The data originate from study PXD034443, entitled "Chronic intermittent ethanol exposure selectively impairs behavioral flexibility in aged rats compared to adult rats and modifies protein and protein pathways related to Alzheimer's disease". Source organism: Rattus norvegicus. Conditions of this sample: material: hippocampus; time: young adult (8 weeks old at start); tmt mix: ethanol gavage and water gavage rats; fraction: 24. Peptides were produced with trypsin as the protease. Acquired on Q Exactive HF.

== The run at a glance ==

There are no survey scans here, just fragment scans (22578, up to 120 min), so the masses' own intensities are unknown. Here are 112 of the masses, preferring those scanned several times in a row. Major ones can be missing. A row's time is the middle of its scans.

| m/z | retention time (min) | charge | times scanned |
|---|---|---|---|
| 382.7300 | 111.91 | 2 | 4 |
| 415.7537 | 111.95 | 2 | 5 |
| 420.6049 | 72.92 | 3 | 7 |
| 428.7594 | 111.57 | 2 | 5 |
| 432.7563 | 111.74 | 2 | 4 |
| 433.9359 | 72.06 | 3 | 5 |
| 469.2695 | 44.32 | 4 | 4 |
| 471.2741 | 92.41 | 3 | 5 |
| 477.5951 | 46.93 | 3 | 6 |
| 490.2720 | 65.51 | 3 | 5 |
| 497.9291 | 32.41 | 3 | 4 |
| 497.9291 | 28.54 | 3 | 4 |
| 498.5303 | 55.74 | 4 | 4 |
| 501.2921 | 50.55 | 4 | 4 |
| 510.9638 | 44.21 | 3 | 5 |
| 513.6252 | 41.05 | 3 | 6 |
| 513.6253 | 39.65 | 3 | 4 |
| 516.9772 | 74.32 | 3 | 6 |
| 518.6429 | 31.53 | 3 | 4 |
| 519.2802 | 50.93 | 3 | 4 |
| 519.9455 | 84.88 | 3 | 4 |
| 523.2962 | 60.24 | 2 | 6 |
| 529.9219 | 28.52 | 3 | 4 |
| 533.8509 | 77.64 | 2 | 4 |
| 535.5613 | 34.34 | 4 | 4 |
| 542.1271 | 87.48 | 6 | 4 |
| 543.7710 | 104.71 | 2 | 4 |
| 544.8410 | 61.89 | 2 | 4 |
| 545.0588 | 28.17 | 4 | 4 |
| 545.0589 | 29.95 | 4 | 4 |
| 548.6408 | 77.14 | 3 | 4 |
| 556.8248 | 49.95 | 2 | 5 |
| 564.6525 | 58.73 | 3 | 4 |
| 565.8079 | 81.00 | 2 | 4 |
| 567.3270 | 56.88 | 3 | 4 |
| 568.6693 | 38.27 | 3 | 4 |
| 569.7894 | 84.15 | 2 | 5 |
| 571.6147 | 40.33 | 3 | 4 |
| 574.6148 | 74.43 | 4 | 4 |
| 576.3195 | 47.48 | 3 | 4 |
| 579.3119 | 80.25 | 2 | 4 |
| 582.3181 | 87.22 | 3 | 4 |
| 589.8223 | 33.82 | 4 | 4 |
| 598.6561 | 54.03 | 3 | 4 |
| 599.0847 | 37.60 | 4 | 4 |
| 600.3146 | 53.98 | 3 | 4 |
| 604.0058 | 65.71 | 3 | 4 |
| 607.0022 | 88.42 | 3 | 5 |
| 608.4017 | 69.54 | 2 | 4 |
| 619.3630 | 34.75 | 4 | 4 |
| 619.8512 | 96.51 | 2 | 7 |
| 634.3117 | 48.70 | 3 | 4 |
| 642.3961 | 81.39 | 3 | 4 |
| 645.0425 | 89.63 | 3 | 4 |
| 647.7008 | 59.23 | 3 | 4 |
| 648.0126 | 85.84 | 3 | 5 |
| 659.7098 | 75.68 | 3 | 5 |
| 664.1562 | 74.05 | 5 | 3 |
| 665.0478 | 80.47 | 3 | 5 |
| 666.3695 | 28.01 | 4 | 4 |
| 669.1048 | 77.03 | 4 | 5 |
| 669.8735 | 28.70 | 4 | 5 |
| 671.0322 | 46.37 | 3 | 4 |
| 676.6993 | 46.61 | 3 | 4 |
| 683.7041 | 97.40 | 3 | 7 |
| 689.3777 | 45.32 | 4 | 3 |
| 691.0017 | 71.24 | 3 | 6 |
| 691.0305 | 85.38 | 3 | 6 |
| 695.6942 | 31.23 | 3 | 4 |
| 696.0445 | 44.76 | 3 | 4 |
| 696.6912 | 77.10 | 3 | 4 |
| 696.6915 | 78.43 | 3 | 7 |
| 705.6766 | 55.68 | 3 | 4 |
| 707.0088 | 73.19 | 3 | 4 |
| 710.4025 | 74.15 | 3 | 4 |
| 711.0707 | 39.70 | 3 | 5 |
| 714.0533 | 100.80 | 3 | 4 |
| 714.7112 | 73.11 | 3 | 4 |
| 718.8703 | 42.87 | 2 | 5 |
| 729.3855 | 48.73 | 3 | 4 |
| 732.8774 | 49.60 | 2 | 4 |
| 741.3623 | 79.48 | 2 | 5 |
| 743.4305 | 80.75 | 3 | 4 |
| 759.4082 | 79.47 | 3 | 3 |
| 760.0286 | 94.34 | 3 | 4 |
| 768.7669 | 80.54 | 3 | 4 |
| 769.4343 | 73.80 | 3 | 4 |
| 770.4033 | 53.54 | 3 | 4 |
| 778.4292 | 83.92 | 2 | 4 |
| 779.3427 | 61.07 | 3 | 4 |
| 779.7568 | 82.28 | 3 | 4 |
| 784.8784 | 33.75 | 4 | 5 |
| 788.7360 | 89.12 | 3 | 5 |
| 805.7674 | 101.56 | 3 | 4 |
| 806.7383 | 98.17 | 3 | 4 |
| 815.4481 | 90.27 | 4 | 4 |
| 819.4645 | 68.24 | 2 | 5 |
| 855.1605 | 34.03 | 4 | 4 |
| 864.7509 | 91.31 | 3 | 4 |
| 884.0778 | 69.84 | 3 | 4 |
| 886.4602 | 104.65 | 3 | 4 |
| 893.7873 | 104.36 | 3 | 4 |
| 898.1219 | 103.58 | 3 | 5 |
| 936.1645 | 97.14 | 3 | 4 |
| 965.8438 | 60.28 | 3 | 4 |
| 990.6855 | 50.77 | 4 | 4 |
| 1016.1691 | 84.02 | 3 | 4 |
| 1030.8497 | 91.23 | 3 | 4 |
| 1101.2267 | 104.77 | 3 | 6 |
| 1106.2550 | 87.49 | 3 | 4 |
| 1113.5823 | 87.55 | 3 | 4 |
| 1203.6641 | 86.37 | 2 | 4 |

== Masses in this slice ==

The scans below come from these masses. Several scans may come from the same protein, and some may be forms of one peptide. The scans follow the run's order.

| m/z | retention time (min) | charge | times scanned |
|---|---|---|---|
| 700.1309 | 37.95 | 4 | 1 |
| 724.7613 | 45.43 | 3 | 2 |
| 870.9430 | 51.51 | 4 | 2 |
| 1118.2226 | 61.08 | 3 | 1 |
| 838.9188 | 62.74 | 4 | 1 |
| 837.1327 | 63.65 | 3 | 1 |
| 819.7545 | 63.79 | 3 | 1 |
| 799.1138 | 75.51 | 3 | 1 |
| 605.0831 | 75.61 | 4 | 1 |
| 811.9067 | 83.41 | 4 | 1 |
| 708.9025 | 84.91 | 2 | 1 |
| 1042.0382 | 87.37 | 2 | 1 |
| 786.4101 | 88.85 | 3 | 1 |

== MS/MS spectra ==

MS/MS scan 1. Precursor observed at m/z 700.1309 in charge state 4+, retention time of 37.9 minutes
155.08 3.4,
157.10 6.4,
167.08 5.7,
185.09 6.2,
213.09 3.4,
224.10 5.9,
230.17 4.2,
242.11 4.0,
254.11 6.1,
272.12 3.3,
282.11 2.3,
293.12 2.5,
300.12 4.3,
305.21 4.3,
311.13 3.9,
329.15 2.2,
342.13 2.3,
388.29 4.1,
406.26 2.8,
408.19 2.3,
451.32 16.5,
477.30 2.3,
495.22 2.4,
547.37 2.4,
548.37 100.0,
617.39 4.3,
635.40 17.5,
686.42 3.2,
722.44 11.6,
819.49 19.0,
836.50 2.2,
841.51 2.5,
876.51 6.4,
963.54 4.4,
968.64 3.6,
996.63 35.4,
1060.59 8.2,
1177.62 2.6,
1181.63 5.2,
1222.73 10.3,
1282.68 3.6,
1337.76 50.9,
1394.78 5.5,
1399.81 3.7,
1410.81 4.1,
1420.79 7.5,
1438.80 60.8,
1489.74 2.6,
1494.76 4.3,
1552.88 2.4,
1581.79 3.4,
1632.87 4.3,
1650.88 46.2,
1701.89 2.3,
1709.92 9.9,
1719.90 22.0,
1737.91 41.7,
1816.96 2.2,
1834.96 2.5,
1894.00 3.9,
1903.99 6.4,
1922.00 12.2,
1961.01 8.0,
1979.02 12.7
Assigned peaks:
* 451.32 = y1 +K(+304.21)
* 548.37 = y2 +P
* 635.40 = y3 +S
* 722.44 = y4 +S
* 819.49 = y5 +P
* 876.51 = y6 +G
* 963.54 = y7 +S
* 1060.59 = y8 +P
* 406.26 = b1 +(+304.21)-T
* 477.30 = b2 +A
* 996.63 = b4 +SK(+304.21)
* 1222.73 = b6 +PE
* 1337.76 = b7 +D
* 1438.80 = b8 +T
* 1650.88 = b10 +PD
* 1737.91 = b11 +S
* 1834.96 = b12 +P
* 1922.00 = b13 +S
* 1979.02 = b14 +G
* 617.39 = y3-H2O
* 1420.79 = b8-H2O
* 1632.87 = b10-H2O
* 1719.90 = b11-H2O
* 1816.96 = b12-H2O
* 1903.99 = b13-H2O
* 1961.01 = b14-H2O
* 968.64 = a4
* 1410.81 = a8
* 1709.92 = a11
* 1894.00 = a13
* 155.08 = int(GP)
* 157.10 = int(SP-CO)
* 167.08 = int(SP-H2O)
* 185.09 = int(SP)
* 213.09 = int(PD)
* 224.10 = int(PSG-H2O)
* 242.11 = int(PSG)
* 254.11 = int(SPS-H2O)
* 272.12 = int(SPS)
* 282.11 = int(PDS-H2O)
* 300.12 = int(PDS)
* 329.15 = int(SPSG)
* 342.13 = int(PED)
* 305.21 = whole tag
Best hit: (+304.21)-TASK(+304.21)PEDTPDSPSGPSSPK(+304.21), probability 99%
Protein: Capping protein regulator and myosin 1 linker 1 (Carmil1, A0A8I6A2B1)

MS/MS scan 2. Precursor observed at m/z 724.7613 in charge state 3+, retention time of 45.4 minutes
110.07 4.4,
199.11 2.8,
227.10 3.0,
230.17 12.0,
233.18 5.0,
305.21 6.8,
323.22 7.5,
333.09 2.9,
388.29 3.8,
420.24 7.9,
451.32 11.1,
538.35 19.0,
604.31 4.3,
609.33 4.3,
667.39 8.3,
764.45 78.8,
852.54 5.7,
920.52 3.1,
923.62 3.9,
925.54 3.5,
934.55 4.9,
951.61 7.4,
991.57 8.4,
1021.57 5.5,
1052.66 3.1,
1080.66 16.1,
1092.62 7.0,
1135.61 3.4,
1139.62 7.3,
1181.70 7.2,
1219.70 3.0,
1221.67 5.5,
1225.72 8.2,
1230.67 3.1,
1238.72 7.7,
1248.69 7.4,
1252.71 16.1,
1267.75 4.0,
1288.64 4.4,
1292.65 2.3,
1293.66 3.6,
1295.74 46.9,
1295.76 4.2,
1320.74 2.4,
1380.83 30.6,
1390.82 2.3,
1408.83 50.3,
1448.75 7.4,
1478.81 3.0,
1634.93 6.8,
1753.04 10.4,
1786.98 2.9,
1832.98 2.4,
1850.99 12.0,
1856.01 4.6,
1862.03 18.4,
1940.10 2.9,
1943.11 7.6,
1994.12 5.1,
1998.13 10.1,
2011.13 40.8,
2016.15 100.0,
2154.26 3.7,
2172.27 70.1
Assigned peaks:
* 451.32 = y1 +K(+304.21)
* 538.35 = y2 +S
* 667.39 = y3 +E
* 764.45 = y4 +P
* 934.55 = y6 +GL
* 991.57 = y7 +G
* 1092.62 = y8 +T
* 1221.67 = y9 +E
* 1320.74 = y10 +V
* 1753.04 = y11 +K(+304.21)
* 420.24 = b1 +(+304.21)-D
* 852.54 = b2 +K(+304.21)
* 951.61 = b3 +V
* 1080.66 = b4 +E
* 1181.70 = b5 +T
* 1238.72 = b6 +G
* 1295.74 = b7 +G
* 1408.83 = b8 +L
* 1634.93 = b10 +PE
* 1390.82 = b8-H2O
* 923.62 = a3
* 1052.66 = a4
* 1267.75 = a7
* 1380.83 = a8
* 2172.27 = p
* 199.11 = int(PE-CO)
* 227.10 = int(PE)
* 305.21 = whole tag
Best hit: (+304.21)-DK(+304.21)VETGGLPESK(+304.21), probability 99%
Protein: La-related protein 7 (Larp7, Q5XI01)

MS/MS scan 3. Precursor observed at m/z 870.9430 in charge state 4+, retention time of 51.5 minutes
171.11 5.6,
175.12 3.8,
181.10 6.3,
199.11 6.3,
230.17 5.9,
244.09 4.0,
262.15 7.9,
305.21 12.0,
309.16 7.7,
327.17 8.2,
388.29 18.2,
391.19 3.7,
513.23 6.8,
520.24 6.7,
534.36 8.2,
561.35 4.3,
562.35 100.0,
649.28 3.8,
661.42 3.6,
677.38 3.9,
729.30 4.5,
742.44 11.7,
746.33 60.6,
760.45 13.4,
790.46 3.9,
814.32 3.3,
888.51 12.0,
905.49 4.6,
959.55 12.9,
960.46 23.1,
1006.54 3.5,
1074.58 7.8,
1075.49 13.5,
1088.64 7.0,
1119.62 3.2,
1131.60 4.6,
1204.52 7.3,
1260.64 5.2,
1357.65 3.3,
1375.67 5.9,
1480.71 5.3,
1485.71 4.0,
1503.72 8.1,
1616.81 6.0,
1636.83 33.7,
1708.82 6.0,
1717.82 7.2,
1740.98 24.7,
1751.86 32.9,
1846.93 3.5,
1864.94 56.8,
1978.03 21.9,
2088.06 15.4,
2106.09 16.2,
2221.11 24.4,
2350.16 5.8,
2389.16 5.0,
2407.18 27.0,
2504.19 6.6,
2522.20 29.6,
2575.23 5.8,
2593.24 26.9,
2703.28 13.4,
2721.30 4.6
Assigned peaks:
* 175.12 = y1 +R
* 262.15 = y2 +S
* 391.19 = y3 +E
* 520.24 = y4 +E
* 649.28 = y5 +E
* 746.33 = y6 +P
* 960.46 = y8 +TL
* 1075.49 = y9 +D
* 1204.52 = y10 +E
* 1636.83 = y11 +K(+304.21)
* 1751.86 = y12 +D
* 1864.94 = y13 +L
* 1978.03 = y14 +I
* 2106.09 = y15 +Q
* 2221.11 = y16 +D
* 2350.16 = y17 +E
* 2407.18 = y18 +G
* 2522.20 = y19 +D
* 2593.24 = y20 +A
* 2721.30 = y21 +Q
* 562.35 = b2 +K(+304.21)E
* 760.45 = b4 +PT
* 888.51 = b5 +Q
* 959.55 = b6 +A
* 1074.58 = b7 +D
* 1131.60 = b8 +G
* 1260.64 = b9 +E
* 1375.67 = b10 +D
* 1503.72 = b11 +Q
* 1616.81 = b12 +I
* 729.30 = y6-NH3
* 1846.93 = y13-H2O
* 2088.06 = y15-H2O
* 2389.16 = y18-H2O
* 2504.19 = y19-H2O
* 2575.23 = y20-H2O
* 2703.28 = y21-H2O
* 742.44 = b4-H2O
* 1357.65 = b10-H2O
* 1485.71 = b11-H2O
* 534.36 = a2
* 171.11 = int(PT-CO)
* 181.10 = int(PT-H2O)
* 199.11 = int(PT)
* 244.09 = int(DQ)
* 309.16 = int(PTQ-H2O)
* 327.17 = int(PTQ)
* 513.23 = int(PTQAD)
* 661.42 = int(LDK(+304.21))
* 677.38 = int(DK(+304.21)E)
* 790.46 = int(LDK(+304.21)E)
* 305.21 = whole tag
Best hit: K(+304.21)EPTQADGEDQILDK(+304.21)EDTLPEEESR, probability 70%; or (+304.21)-KEPTQADGEDQILDK(+304.21)EDTLPEEESR, probability 25%
The peaks do not settle the modification site.
Protein: Erythrocyte membrane protein band 4.1-like 2 (Epb41l2, A0A0G2K162)

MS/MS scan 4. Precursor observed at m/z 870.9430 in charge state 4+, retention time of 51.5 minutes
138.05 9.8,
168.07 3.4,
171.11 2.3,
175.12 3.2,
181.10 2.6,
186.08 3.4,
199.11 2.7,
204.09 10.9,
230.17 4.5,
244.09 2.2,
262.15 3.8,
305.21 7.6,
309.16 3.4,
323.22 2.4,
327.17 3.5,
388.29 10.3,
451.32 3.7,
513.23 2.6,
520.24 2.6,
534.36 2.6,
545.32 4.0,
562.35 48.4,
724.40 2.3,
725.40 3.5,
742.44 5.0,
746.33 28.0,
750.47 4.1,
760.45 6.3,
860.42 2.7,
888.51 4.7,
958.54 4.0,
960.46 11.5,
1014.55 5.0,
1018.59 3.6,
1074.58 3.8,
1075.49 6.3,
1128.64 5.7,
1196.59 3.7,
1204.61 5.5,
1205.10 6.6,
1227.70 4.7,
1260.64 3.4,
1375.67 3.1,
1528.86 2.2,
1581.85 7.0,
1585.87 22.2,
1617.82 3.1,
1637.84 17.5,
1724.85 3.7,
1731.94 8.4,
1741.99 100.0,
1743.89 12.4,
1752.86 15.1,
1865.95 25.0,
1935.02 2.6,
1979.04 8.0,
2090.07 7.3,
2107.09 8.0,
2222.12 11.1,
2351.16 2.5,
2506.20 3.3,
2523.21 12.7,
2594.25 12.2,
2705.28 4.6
Assigned peaks:
* 175.12 = y1 +R
* 262.15 = y2 +S
* 520.24 = y4 +EE
* 746.33 = y6 +PE
* 960.46 = y8 +TL
* 1075.49 = y9 +D
* 562.35 = b2 +K(+304.21)E
* 760.45 = b4 +PT
* 888.51 = b5 +Q
* 1074.58 = b7 +AD
* 1260.64 = b9 +GE
* 1375.67 = b10 +D
* 545.32 = b2-NH3
* 742.44 = b4-H2O
* 534.36 = a2
* 244.09 = int(ADG)
* 309.16 = int(PTQ-H2O)
* 327.17 = int(PTQ)
* 513.23 = int(PTQAD)
* 305.21 = whole tag
Best hit: K(+304.21)EPTQADGEDQILDK(+304.21)EDTLPEEESR, probability 70%; or (+304.21)-KEPTQADGEDQILDK(+304.21)EDTLPEEESR, probability 25%
The peaks do not settle the modification site.
Protein: Erythrocyte membrane protein band 4.1-like 2 (Epb41l2, A0A0G2K162)

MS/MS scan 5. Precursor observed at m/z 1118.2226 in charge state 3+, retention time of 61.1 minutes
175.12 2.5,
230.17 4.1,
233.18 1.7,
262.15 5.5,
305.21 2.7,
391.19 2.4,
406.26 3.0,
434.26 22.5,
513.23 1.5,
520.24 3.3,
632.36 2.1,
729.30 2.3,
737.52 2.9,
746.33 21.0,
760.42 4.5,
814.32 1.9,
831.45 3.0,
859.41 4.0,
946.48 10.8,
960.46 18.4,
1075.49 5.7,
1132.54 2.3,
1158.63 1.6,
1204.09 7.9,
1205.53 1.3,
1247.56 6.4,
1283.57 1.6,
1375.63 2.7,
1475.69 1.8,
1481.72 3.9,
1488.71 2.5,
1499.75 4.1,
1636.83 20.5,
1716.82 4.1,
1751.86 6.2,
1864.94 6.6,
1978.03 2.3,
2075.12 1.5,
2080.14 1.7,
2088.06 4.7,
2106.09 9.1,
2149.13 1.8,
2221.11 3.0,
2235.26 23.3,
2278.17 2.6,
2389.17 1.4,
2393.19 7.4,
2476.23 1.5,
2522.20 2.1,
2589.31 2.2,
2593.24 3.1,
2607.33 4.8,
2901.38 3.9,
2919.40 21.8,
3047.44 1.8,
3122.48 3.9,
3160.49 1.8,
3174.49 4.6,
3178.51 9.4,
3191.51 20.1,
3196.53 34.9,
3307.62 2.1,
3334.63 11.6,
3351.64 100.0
Assigned peaks:
* 175.12 = y1 +R
* 262.15 = y2 +S
* 391.19 = y3 +E
* 520.24 = y4 +E
* 746.33 = y6 +PE
* 859.41 = y7 +L
* 960.46 = y8 +T
* 1075.49 = y9 +D
* 1636.83 = y11 +K(+304.21)E
* 1751.86 = y12 +D
* 1864.94 = y13 +L
* 1978.03 = y14 +I
* 2106.09 = y15 +Q
* 2221.11 = y16 +D
* 1204.09 = y18^2+ +GE
* 2522.20 = y19 +D
* 2593.24 = y20 +A
* 2919.40 = y23 +PTQ
* 434.26 = b1 +(+304.21)-E
* 632.36 = b3 +PT
* 760.42 = b4 +Q
* 831.45 = b5 +A
* 946.48 = b6 +D
* 1132.54 = b8 +GE
* 1247.56 = b9 +D
* 1375.63 = b10 +Q
* 1488.71 = b11 +I
* 1716.82 = b13 +LD
* 2149.13 = b14 +K(+304.21)
* 2278.17 = b15 +E
* 2393.19 = b16 +D
* 2607.33 = b18 +TL
* 729.30 = y6-NH3
* 2088.06 = y15-H2O
* 2389.17 = y18-H2O
* 2901.38 = y23-H2O
* 2476.23 = b17-H2O
* 2589.31 = b18-H2O
* 406.26 = a1
* 513.23 = int(PTQAD)
* 305.21 = whole tag
Best hit: (+304.21)-EPTQADGEDQILDK(+304.21)EDTLPEEESR, probability 99%
Protein: Erythrocyte membrane protein band 4.1-like 2 (Epb41l2, A0A0G2K162)

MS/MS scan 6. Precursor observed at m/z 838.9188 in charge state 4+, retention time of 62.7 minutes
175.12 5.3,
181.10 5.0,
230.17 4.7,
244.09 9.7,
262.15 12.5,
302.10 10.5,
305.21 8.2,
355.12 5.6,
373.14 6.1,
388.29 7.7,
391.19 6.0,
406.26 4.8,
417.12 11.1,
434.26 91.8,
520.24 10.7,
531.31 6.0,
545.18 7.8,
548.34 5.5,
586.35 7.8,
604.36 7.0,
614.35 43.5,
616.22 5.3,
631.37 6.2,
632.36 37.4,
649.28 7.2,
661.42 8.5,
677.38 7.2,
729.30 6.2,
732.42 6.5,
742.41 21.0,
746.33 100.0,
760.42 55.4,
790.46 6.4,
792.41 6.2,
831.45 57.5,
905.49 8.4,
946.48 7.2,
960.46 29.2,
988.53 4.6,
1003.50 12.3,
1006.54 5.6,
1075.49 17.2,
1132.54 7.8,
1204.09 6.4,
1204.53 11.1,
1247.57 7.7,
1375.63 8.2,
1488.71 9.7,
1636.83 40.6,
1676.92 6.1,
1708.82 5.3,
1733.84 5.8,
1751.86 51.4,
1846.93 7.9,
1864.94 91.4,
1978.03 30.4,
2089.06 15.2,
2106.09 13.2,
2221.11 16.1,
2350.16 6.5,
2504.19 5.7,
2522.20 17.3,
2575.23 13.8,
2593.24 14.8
Same neutral mass as scan 5, at another charge, but 2 min later. Recurring here: that scan's y12, y13, y14, y15, y16, y18^2+, y19 and y20.
Assigned peaks:
* 175.12 = y1 +R
* 262.15 = y2 +S
* 391.19 = y3 +E
* 520.24 = y4 +E
* 649.28 = y5 +E
* 746.33 = y6 +P
* 960.46 = y8 +TL
* 1075.49 = y9 +D
* 1204.53 = y10 +E
* 1636.83 = y11 +K(+304.21)
* 1751.86 = y12 +D
* 1864.94 = y13 +L
* 1978.03 = y14 +I
* 2106.09 = y15 +Q
* 2221.11 = y16 +D
* 2350.16 = y17 +E
* 1204.09 = y18^2+ +G
* 2522.20 = y19 +D
* 2593.24 = y20 +A
* 434.26 = b1 +(+304.21)-E
* 531.31 = b2 +P
* 632.36 = b3 +T
* 760.42 = b4 +Q
* 831.45 = b5 +A
* 946.48 = b6 +D
* 1003.50 = b7 +G
* 1132.54 = b8 +E
* 1247.57 = b9 +D
* 1375.63 = b10 +Q
* 1488.71 = b11 +I
* 729.30 = y6-NH3
* 1733.84 = y12-H2O
* 1846.93 = y13-H2O
* 2089.06 = y15-NH3
* 2504.19 = y19-H2O
* 2575.23 = y20-H2O
* 614.35 = b3-H2O
* 742.41 = b4-H2O
* 406.26 = a1
* 604.36 = a3
* 732.42 = a4
* 244.09 = int(DQ)
* 302.10 = int(DGE)
* 355.12 = int(EDQ-H2O)
* 373.14 = int(EDQ)
* 417.12 = int(DGED)
* 548.34 = int(DK(+304.21))
* 661.42 = int(LDK(+304.21))
* 677.38 = int(DK(+304.21)E)
* 790.46 = int(LDK(+304.21)E)
* 792.41 = int(DK(+304.21)ED)
* 305.21 = whole tag
Best hit: (+304.21)-EPTQADGEDQILDK(+304.21)EDTLPEEESR, probability 99%
Protein: Erythrocyte membrane protein band 4.1-like 2 (Epb41l2, A0A0G2K162)

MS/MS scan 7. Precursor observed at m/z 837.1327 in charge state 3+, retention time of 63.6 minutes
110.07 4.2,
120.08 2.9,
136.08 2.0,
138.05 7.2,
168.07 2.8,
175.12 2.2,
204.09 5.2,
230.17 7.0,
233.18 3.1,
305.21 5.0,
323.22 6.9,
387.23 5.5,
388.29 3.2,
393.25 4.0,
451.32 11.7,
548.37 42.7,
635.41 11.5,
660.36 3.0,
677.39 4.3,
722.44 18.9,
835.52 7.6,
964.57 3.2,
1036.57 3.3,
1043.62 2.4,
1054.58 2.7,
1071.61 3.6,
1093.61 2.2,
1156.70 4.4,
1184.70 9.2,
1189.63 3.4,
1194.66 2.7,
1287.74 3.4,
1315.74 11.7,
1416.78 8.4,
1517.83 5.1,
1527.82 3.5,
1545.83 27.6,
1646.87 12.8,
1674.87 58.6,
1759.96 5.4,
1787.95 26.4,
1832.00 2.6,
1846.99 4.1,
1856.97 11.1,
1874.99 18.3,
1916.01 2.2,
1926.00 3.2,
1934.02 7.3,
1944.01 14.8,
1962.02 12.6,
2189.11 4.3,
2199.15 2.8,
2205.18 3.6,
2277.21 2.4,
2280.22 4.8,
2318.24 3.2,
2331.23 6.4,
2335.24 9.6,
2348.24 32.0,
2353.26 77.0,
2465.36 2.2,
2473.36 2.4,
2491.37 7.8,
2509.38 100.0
Assigned peaks:
* 451.32 = y1 +K(+304.21)
* 548.37 = y2 +P
* 635.41 = y3 +S
* 722.44 = y4 +S
* 835.52 = y5 +L
* 964.57 = y6 +E
* 1093.61 = y7 +E
* 1194.66 = y8 +T
* 677.39 = b3 +(+304.21)-SER
* 1071.61 = b7
* 1184.70 = b8 +L
* 1315.74 = b9 +M
* 1416.78 = b10 +T
* 1545.83 = b11 +E
* 1674.87 = b12 +E
* 1787.95 = b13 +L
* 1874.99 = b14 +S
* 1962.02 = b15 +S
* 660.36 = b3-NH3
* 1054.58 = b7-NH3
* 1527.82 = b11-H2O
* 1856.97 = b14-H2O
* 1944.01 = b15-H2O
* 1043.62 = a7
* 1156.70 = a8
* 1287.74 = a9
* 1517.83 = a11
* 1646.87 = a12
* 1759.96 = a13
* 1846.99 = a14
* 1934.02 = a15
* 2509.38 = p
* 305.21 = whole tag
Best hit: (+304.21)-SERPPTVLMTEELSSPK(+304.21), probability 99%
Protein: Capping protein regulator and myosin 1 linker 1 (Carmil1, A0A8I6A2B1)

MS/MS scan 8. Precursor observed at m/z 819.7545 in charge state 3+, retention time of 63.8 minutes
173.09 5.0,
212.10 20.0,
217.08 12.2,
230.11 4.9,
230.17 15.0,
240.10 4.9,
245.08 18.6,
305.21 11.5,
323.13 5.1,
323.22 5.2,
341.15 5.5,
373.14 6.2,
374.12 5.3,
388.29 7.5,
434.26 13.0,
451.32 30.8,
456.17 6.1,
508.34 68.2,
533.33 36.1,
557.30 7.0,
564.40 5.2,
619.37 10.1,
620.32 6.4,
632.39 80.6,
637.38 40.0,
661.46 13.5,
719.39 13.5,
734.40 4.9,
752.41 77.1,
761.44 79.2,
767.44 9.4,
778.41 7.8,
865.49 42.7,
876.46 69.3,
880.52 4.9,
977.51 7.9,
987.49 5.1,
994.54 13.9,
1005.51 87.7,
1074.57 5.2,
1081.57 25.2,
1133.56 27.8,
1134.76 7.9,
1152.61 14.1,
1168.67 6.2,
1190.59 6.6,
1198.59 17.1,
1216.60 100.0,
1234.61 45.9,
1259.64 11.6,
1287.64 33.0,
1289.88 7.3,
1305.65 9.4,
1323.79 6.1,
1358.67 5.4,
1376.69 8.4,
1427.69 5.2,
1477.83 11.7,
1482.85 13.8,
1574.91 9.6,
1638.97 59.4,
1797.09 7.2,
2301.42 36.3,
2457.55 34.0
Assigned peaks:
* 451.32 = y1 +K(+304.21)
* 508.34 = y2 +G
* 637.38 = y3 +E
* 752.41 = y4 +D
* 865.49 = y5 +L
* 994.54 = y6 +E
* 1081.57 = y7 +S
* 1152.61 = y8 +A
* 434.26 = b1 +(+304.21)-E
* 533.33 = b2 +V
* 632.39 = b3 +V
* 761.44 = b4 +E
* 876.46 = b5 +N(+0.98)
* 1005.51 = b6 +E
* 1133.56 = b7 +Q
* 1234.61 = b8 +T
* 1305.65 = b9 +A
* 1376.69 = b10 +A
* 619.37 = y3-H2O
* 734.40 = y4-H2O
* 977.51 = y6-NH3
* 987.49 = b6-H2O
* 1216.60 = b8-H2O
* 1287.64 = b9-H2O
* 1358.67 = b10-H2O
* 173.09 = int(TA)
* 212.10 = int(QT-H2O)
* 217.08 = int(SE)
* 230.11 = int(QT)
* 245.08 = int(EN(+0.98))
* 373.14 = int(N(+0.98)EQ)
* 374.12 = int(EN(+0.98)E)
* 305.21 = whole tag
Best hit: (+304.21)-EVVEN(+0.98)EQTAASELDEGK(+304.21), probability 99%
Protein: Erythrocyte membrane protein band 4.1-like 2 (Epb41l2, A0A0G2K162)

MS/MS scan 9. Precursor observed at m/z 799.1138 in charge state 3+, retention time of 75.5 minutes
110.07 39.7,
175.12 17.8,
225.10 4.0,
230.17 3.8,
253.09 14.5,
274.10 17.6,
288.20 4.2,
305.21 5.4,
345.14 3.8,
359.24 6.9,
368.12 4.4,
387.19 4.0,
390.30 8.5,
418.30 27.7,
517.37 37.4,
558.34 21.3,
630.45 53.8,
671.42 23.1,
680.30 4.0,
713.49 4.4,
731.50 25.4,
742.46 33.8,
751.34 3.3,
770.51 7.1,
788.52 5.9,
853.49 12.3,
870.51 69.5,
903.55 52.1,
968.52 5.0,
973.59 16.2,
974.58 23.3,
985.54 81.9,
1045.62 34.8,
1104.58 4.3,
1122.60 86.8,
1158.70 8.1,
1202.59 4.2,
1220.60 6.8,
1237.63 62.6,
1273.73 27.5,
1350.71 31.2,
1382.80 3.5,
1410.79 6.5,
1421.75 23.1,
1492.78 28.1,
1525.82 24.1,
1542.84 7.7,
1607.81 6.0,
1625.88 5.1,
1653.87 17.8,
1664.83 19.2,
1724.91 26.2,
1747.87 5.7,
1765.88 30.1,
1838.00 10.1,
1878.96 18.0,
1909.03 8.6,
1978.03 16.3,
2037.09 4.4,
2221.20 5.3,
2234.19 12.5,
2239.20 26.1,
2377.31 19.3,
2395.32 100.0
Assigned peaks:
* 175.12 = y1 +R
* 288.20 = y2 +I
* 359.24 = y3 +A
* 558.34 = y5 +AQ
* 671.42 = y6 +L
* 742.46 = y7 +A
* 870.51 = y8 +Q
* 985.54 = y9 +D
* 1122.60 = y10 +H
* 1237.63 = y11 +D
* 1350.71 = y12 +L
* 1421.75 = y13 +A
* 1492.78 = y14 +A
* 1607.81 = y15 +D
* 1664.83 = y16 +G
* 1765.88 = y17 +T
* 1878.96 = y18 +I
* 1978.03 = y19 +V
* 418.30 = b1 +(+304.21)-I
* 517.37 = b2 +V
* 630.45 = b3 +I
* 731.50 = b4 +T
* 788.52 = b5 +G
* 903.55 = b6 +D
* 974.58 = b7 +A
* 1045.62 = b8 +A
* 1158.70 = b9 +L
* 1273.73 = b10 +D
* 1410.79 = b11 +H
* 1525.82 = b12 +D
* 1653.87 = b13 +Q
* 1724.91 = b14 +A
* 1838.00 = b15 +L
* 1909.03 = b16 +A
* 2037.09 = b17 +Q
* 2221.20 = b19 +AI
* 853.49 = y8-NH3
* 968.52 = y9-NH3
* 1104.58 = y10-H2O
* 1220.60 = y11-NH3
* 1747.87 = y17-H2O
* 713.49 = b4-H2O
* 770.51 = b5-H2O
* 390.30 = a1
* 1382.80 = a11
* 1625.88 = a13
* 2395.32 = p
* 225.10 = int(DH-CO)
* 253.09 = int(DH)
* 274.10 = int(TGD)
* 345.14 = int(TGDA)
* 368.12 = int(DHD)
* 387.19 = int(ITGD)
* 110.07 = immonium H
* 305.21 = whole tag
Best hit: (+304.21)-IVITGDAALDHDQALAQAIR, probability 99%
Protein: Erythrocyte membrane protein band 4.1-like 2 (Epb41l2, A0A0G2K162)

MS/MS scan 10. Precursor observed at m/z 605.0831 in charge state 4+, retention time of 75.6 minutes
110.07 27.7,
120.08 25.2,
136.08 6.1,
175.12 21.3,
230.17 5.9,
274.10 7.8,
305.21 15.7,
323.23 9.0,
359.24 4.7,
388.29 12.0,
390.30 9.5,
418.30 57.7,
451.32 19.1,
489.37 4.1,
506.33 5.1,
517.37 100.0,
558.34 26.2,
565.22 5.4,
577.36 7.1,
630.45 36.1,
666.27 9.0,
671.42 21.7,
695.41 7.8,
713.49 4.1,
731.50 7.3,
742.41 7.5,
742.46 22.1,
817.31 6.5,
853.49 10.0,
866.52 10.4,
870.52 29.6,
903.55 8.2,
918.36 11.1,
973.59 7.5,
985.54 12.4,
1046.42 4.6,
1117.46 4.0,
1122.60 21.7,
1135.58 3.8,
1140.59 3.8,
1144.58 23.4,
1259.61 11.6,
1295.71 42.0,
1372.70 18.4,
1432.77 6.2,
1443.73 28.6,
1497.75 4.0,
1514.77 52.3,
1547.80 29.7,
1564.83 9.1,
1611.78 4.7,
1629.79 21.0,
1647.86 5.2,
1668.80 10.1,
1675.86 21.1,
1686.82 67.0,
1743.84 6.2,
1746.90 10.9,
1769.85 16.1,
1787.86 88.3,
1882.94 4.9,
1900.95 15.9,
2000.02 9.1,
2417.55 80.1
Against scan 9, the neutral mass is about 21.98 Da heavier. Recurring here: scan 9's y1, y3, y5, y6, y7, y8, y9 and y10. Shifted by that mass: scan 9's b10 to 1295.71, b11 to 1432.77, b12 to 1547.80, b13 to 1675.86, b14 to 1746.90.
Assigned peaks:
* 175.12 = y1 +R
* 359.24 = y3 +AI
* 558.34 = y5 +AQ
* 671.42 = y6 +L
* 742.46 = y7 +A
* 870.52 = y8 +Q
* 985.54 = y9 +D
* 1122.60 = y10 +H
* 1259.61 = y11 +D(+21.98)
* 1372.70 = y12 +L
* 1443.73 = y13 +A
* 1514.77 = y14 +A
* 1629.79 = y15 +D
* 1686.82 = y16 +G
* 1787.86 = y17 +T
* 1900.95 = y18 +I
* 2000.02 = y19 +V
* 418.30 = b1 +(+304.21)-I
* 517.37 = b2 +V
* 630.45 = b3 +I
* 731.50 = b4 +T
* 903.55 = b6 +GD
* 1295.71 = b10
* 1432.77 = b11 +H
* 1547.80 = b12 +D
* 1675.86 = b13 +Q
* 1746.90 = b14 +A
* 853.49 = y8-NH3
* 1497.75 = y14-NH3
* 1611.78 = y15-H2O
* 1668.80 = y16-H2O
* 1769.85 = y17-H2O
* 1882.94 = y18-H2O
* 713.49 = b4-H2O
* 390.30 = a1
* 489.37 = a2
* 1647.86 = a13
* 274.10 = int(TGD)
* 110.07 = immonium H
* 305.21 = whole tag
Best hit: (+304.21)-IVITGDAALDHDQALAQAIR, carrying a sodium ion in place of a proton (+21.982 Da) at an undetermined site, probability 90%
Protein: Erythrocyte membrane protein band 4.1-like 2 (Epb41l2, A0A0G2K162)

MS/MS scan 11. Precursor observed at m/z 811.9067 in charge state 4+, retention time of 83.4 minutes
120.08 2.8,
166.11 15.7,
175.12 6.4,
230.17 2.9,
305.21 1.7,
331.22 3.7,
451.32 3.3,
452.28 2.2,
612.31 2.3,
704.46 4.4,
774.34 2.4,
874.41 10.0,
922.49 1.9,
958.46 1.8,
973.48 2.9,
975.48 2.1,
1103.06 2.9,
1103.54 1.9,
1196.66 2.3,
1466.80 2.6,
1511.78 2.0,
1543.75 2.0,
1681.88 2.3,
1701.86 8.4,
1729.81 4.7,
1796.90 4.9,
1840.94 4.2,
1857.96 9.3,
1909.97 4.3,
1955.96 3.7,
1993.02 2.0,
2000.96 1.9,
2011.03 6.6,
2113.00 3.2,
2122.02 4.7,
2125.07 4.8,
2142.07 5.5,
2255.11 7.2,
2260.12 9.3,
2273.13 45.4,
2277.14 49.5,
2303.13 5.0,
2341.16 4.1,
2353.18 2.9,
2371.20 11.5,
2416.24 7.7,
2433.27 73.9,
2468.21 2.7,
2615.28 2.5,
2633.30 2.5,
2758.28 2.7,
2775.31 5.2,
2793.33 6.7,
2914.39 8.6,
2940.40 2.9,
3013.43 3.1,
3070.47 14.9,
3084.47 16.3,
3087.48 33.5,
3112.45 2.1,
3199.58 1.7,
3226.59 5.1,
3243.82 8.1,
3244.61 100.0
Assigned peaks:
* 175.12 = y1 +R
* 331.22 = y2 +R
* 166.11 = y2^2+
* 975.48 = y8
* 1103.54 = y9 +Q
* 1701.86 = y15
* 1857.96 = y16 +R
* 2371.20 = y21
* 2633.30 = y23 +FD
* 2793.33 = y24 +C(+57.02)
* 452.28 = b1 +(+304.21)-F
* 612.31 = b2 +C(+57.02)
* 874.41 = b4 +FD
* 973.48 = b5 +V
* 1543.75 = b10
* 1796.90 = b13 +PGV
* 1909.97 = b14 +I
* 2011.03 = b15 +T
* 2142.07 = b16 +M
* 2341.16 = b18 +QA
* 2914.39 = b23
* 3070.47 = b24 +R
* 774.34 = y6-NH3
* 958.46 = y8-NH3
* 1840.94 = y16-NH3
* 1955.96 = y17-NH3
* 2255.11 = y20-NH3
* 2353.18 = y21-H2O
* 2468.21 = y22-H2O
* 2615.28 = y23-H2O
* 2775.31 = y24-H2O
* 1993.02 = b15-H2O
* 3244.61 = p
* 120.08 = immonium F
* 305.21 = whole tag
Best hit: (+304.21)-FC(+57.02)FDVEAVDRPGVITMQALSEEDRR, probability 99%
Protein: Rho GTPase-activating protein 26 (Arhgap26, A0A8I6APL5)

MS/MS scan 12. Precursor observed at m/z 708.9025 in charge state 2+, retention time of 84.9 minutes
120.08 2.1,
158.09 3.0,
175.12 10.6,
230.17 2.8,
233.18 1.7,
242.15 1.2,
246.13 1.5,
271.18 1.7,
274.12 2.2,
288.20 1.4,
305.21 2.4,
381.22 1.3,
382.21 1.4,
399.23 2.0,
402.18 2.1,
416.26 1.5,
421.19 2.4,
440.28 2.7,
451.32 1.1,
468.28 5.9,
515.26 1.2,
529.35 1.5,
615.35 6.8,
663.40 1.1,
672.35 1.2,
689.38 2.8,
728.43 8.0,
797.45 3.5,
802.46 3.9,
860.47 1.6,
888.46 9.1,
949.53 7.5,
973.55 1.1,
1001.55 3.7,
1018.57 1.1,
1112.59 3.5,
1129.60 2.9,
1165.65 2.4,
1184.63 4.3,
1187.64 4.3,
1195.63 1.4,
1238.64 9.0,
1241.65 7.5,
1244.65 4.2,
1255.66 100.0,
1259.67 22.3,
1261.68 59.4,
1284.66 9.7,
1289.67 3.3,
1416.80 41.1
Assigned peaks:
* 175.12 = y1 +R
* 288.20 = y2 +L
* 416.26 = y3 +Q
* 529.35 = y4 +L
* 689.38 = y5 +C(+57.02)
* 802.46 = y6 +L
* 949.53 = y7 +F
* 468.28 = b1 +(+304.21)-Y
* 615.35 = b2 +F
* 728.43 = b3 +L
* 888.46 = b4 +C(+57.02)
* 1001.55 = b5 +L
* 1129.60 = b6 +Q
* 158.09 = y1-NH3
* 271.18 = y2-NH3
* 399.23 = y3-NH3
* 672.35 = y5-NH3
* 440.28 = a1
* 860.47 = a4
* 973.55 = a5
* 1416.80 = p
* 402.18 = int(C(+57.02)LQ)
* 421.19 = int(FLC(+57.02))
* 515.26 = int(LC(+57.02)LQ)
* 120.08 = immonium F
* 305.21 = whole tag
Best hit: (+304.21)-YFLC(+57.02)LQLR, probability 99%
Protein: Erythrocyte membrane protein band 4.1-like 2 (Epb41l2, A0A0G2K162)

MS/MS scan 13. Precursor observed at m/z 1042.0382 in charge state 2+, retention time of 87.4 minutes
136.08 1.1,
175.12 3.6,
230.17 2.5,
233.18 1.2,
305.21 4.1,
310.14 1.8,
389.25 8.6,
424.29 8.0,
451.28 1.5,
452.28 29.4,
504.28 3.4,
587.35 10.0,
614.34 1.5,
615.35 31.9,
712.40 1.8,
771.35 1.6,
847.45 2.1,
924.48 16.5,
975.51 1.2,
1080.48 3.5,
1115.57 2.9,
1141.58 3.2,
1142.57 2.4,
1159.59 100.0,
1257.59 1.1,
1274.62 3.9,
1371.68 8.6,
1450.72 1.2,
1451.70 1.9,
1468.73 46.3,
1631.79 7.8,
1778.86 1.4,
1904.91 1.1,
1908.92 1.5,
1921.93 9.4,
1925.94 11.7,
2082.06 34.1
Assigned peaks:
* 175.12 = y1 +R
* 389.25 = y3 +IT
* 504.28 = y4 +D
* 847.45 = y7 +LTE
* 975.51 = y8 +Q
* 1159.59 = y10 +PS
* 1274.62 = y11 +D
* 1371.68 = y12 +P
* 1468.73 = y13 +P
* 1631.79 = y14 +Y
* 452.28 = b1 +(+304.21)-F
* 615.35 = b2 +Y
* 712.40 = b3 +P
* 924.48 = b5 +PD
* 1141.58 = y10-H2O
* 1142.57 = y10-NH3
* 1257.59 = y11-NH3
* 1450.72 = y13-H2O
* 1451.70 = y13-NH3
* 424.29 = a1
* 587.35 = a2
* 310.14 = int(PPD)
* 136.08 = immonium Y
* 305.21 = whole tag
Best hit: (+304.21)-FYPPDPSQLTEDITR, probability 99%
Protein: Erythrocyte membrane protein band 4.1-like 2 (Epb41l2, A0A0G2K162)

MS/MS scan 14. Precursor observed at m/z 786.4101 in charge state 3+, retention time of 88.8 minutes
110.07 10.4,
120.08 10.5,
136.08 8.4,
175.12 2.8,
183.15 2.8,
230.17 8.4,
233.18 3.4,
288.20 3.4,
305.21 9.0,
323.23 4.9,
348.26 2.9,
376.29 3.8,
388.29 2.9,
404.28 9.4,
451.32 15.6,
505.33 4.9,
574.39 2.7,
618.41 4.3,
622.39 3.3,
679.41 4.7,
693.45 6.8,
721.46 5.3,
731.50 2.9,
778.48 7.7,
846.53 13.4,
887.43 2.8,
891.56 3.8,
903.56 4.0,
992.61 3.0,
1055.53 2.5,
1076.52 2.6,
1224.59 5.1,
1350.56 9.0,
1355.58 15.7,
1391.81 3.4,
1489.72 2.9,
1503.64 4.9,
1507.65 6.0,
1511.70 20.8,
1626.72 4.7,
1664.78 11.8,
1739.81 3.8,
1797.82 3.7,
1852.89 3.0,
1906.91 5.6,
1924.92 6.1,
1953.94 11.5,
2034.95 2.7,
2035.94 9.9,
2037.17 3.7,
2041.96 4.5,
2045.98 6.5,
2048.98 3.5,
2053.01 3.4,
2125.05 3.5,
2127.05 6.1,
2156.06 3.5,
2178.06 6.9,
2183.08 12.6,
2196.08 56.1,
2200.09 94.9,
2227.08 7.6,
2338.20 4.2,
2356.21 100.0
Assigned peaks:
* 451.32 = y1 +K(+304.21)
* 693.45 = y3 +LE
* 1224.59 = y7
* 1511.70 = y10 +GTE
* 1626.72 = y11 +D
* 1739.81 = y12 +L
* 1852.89 = y13 +L
* 1953.94 = y14 +T
* 404.28 = b1 +(+304.21)-V
* 505.33 = b2 +T
* 618.41 = b3 +L
* 731.50 = b4 +L
* 846.53 = b5 +D
* 1664.78 = b12
* 1906.91 = b14 +LE
* 376.29 = a1
* 120.08 = immonium F
* 305.21 = whole tag
Best hit: (+304.21)-VTLLDGTEFSC(+57.02)DLEK(+304.21) with a sodium ion in place of a proton (+21.982 Da) (unlocalised), probability 90%
Protein: Erythrocyte membrane protein band 4.1-like 2 (Epb41l2, A0A0G2K162)

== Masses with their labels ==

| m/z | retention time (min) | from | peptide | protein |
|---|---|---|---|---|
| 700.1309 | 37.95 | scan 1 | (+304.21)-TASK(+304.21)PEDTPDSPSGPSSPK(+304.21) | Carmil1 |
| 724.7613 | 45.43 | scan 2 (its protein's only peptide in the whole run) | (+304.21)-DK(+304.21)VETGGLPESK(+304.21) | Larp7 (rests on one peptide) |
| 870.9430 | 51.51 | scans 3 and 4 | K(+304.21)EPTQADGEDQILDK(+304.21)EDTLPEEESR (site uncertain) | Epb41l2 |
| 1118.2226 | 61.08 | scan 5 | (+304.21)-EPTQADGEDQILDK(+304.21)EDTLPEEESR | Epb41l2 |
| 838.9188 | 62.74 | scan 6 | (+304.21)-EPTQADGEDQILDK(+304.21)EDTLPEEESR | Epb41l2 |
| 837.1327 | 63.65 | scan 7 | (+304.21)-SERPPTVLMTEELSSPK(+304.21) | Carmil1 |
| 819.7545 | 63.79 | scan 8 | (+304.21)-EVVEN(+0.98)EQTAASELDEGK(+304.21) | Epb41l2 |
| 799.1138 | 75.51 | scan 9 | (+304.21)-IVITGDAALDHDQALAQAIR | Epb41l2 |
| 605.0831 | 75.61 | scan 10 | (+304.21)-IVITGDAALDHDQALAQAIR plus a sodium ion in place of a proton (+21.982 Da), site not determined | Epb41l2 |
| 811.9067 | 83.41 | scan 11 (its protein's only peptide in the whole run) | (+304.21)-FC(+57.02)FDVEAVDRPGVITMQALSEEDRR | Arhgap26 (rests on one peptide) |
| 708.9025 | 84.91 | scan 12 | (+304.21)-YFLC(+57.02)LQLR | Epb41l2 |
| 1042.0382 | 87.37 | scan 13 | (+304.21)-FYPPDPSQLTEDITR | Epb41l2 |
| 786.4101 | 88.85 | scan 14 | (+304.21)-VTLLDGTEFSC(+57.02)DLEK(+304.21) with a sodium ion in place of a proton (+21.982 Da); the site is not settled | Epb41l2 |

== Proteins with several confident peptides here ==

- Scans 1 and 7: 2 peptides of Capping protein regulator and myosin 1 linker 1 (Carmil1, A0A8I6A2B1). These scans cover residues 1084-1100 and 1281-1299 of its 1423 residues.
- Scans 3, 4, 5, 6, 8, 9, 10, 12, 13 and 14: 7 peptides of Erythrocyte membrane protein band 4.1-like 2 (Epb41l2, A0A0G2K162). These scans cover residues 29-45, 100-124, 217-231, 291-313 and 1001-1020 of its 1048 residues.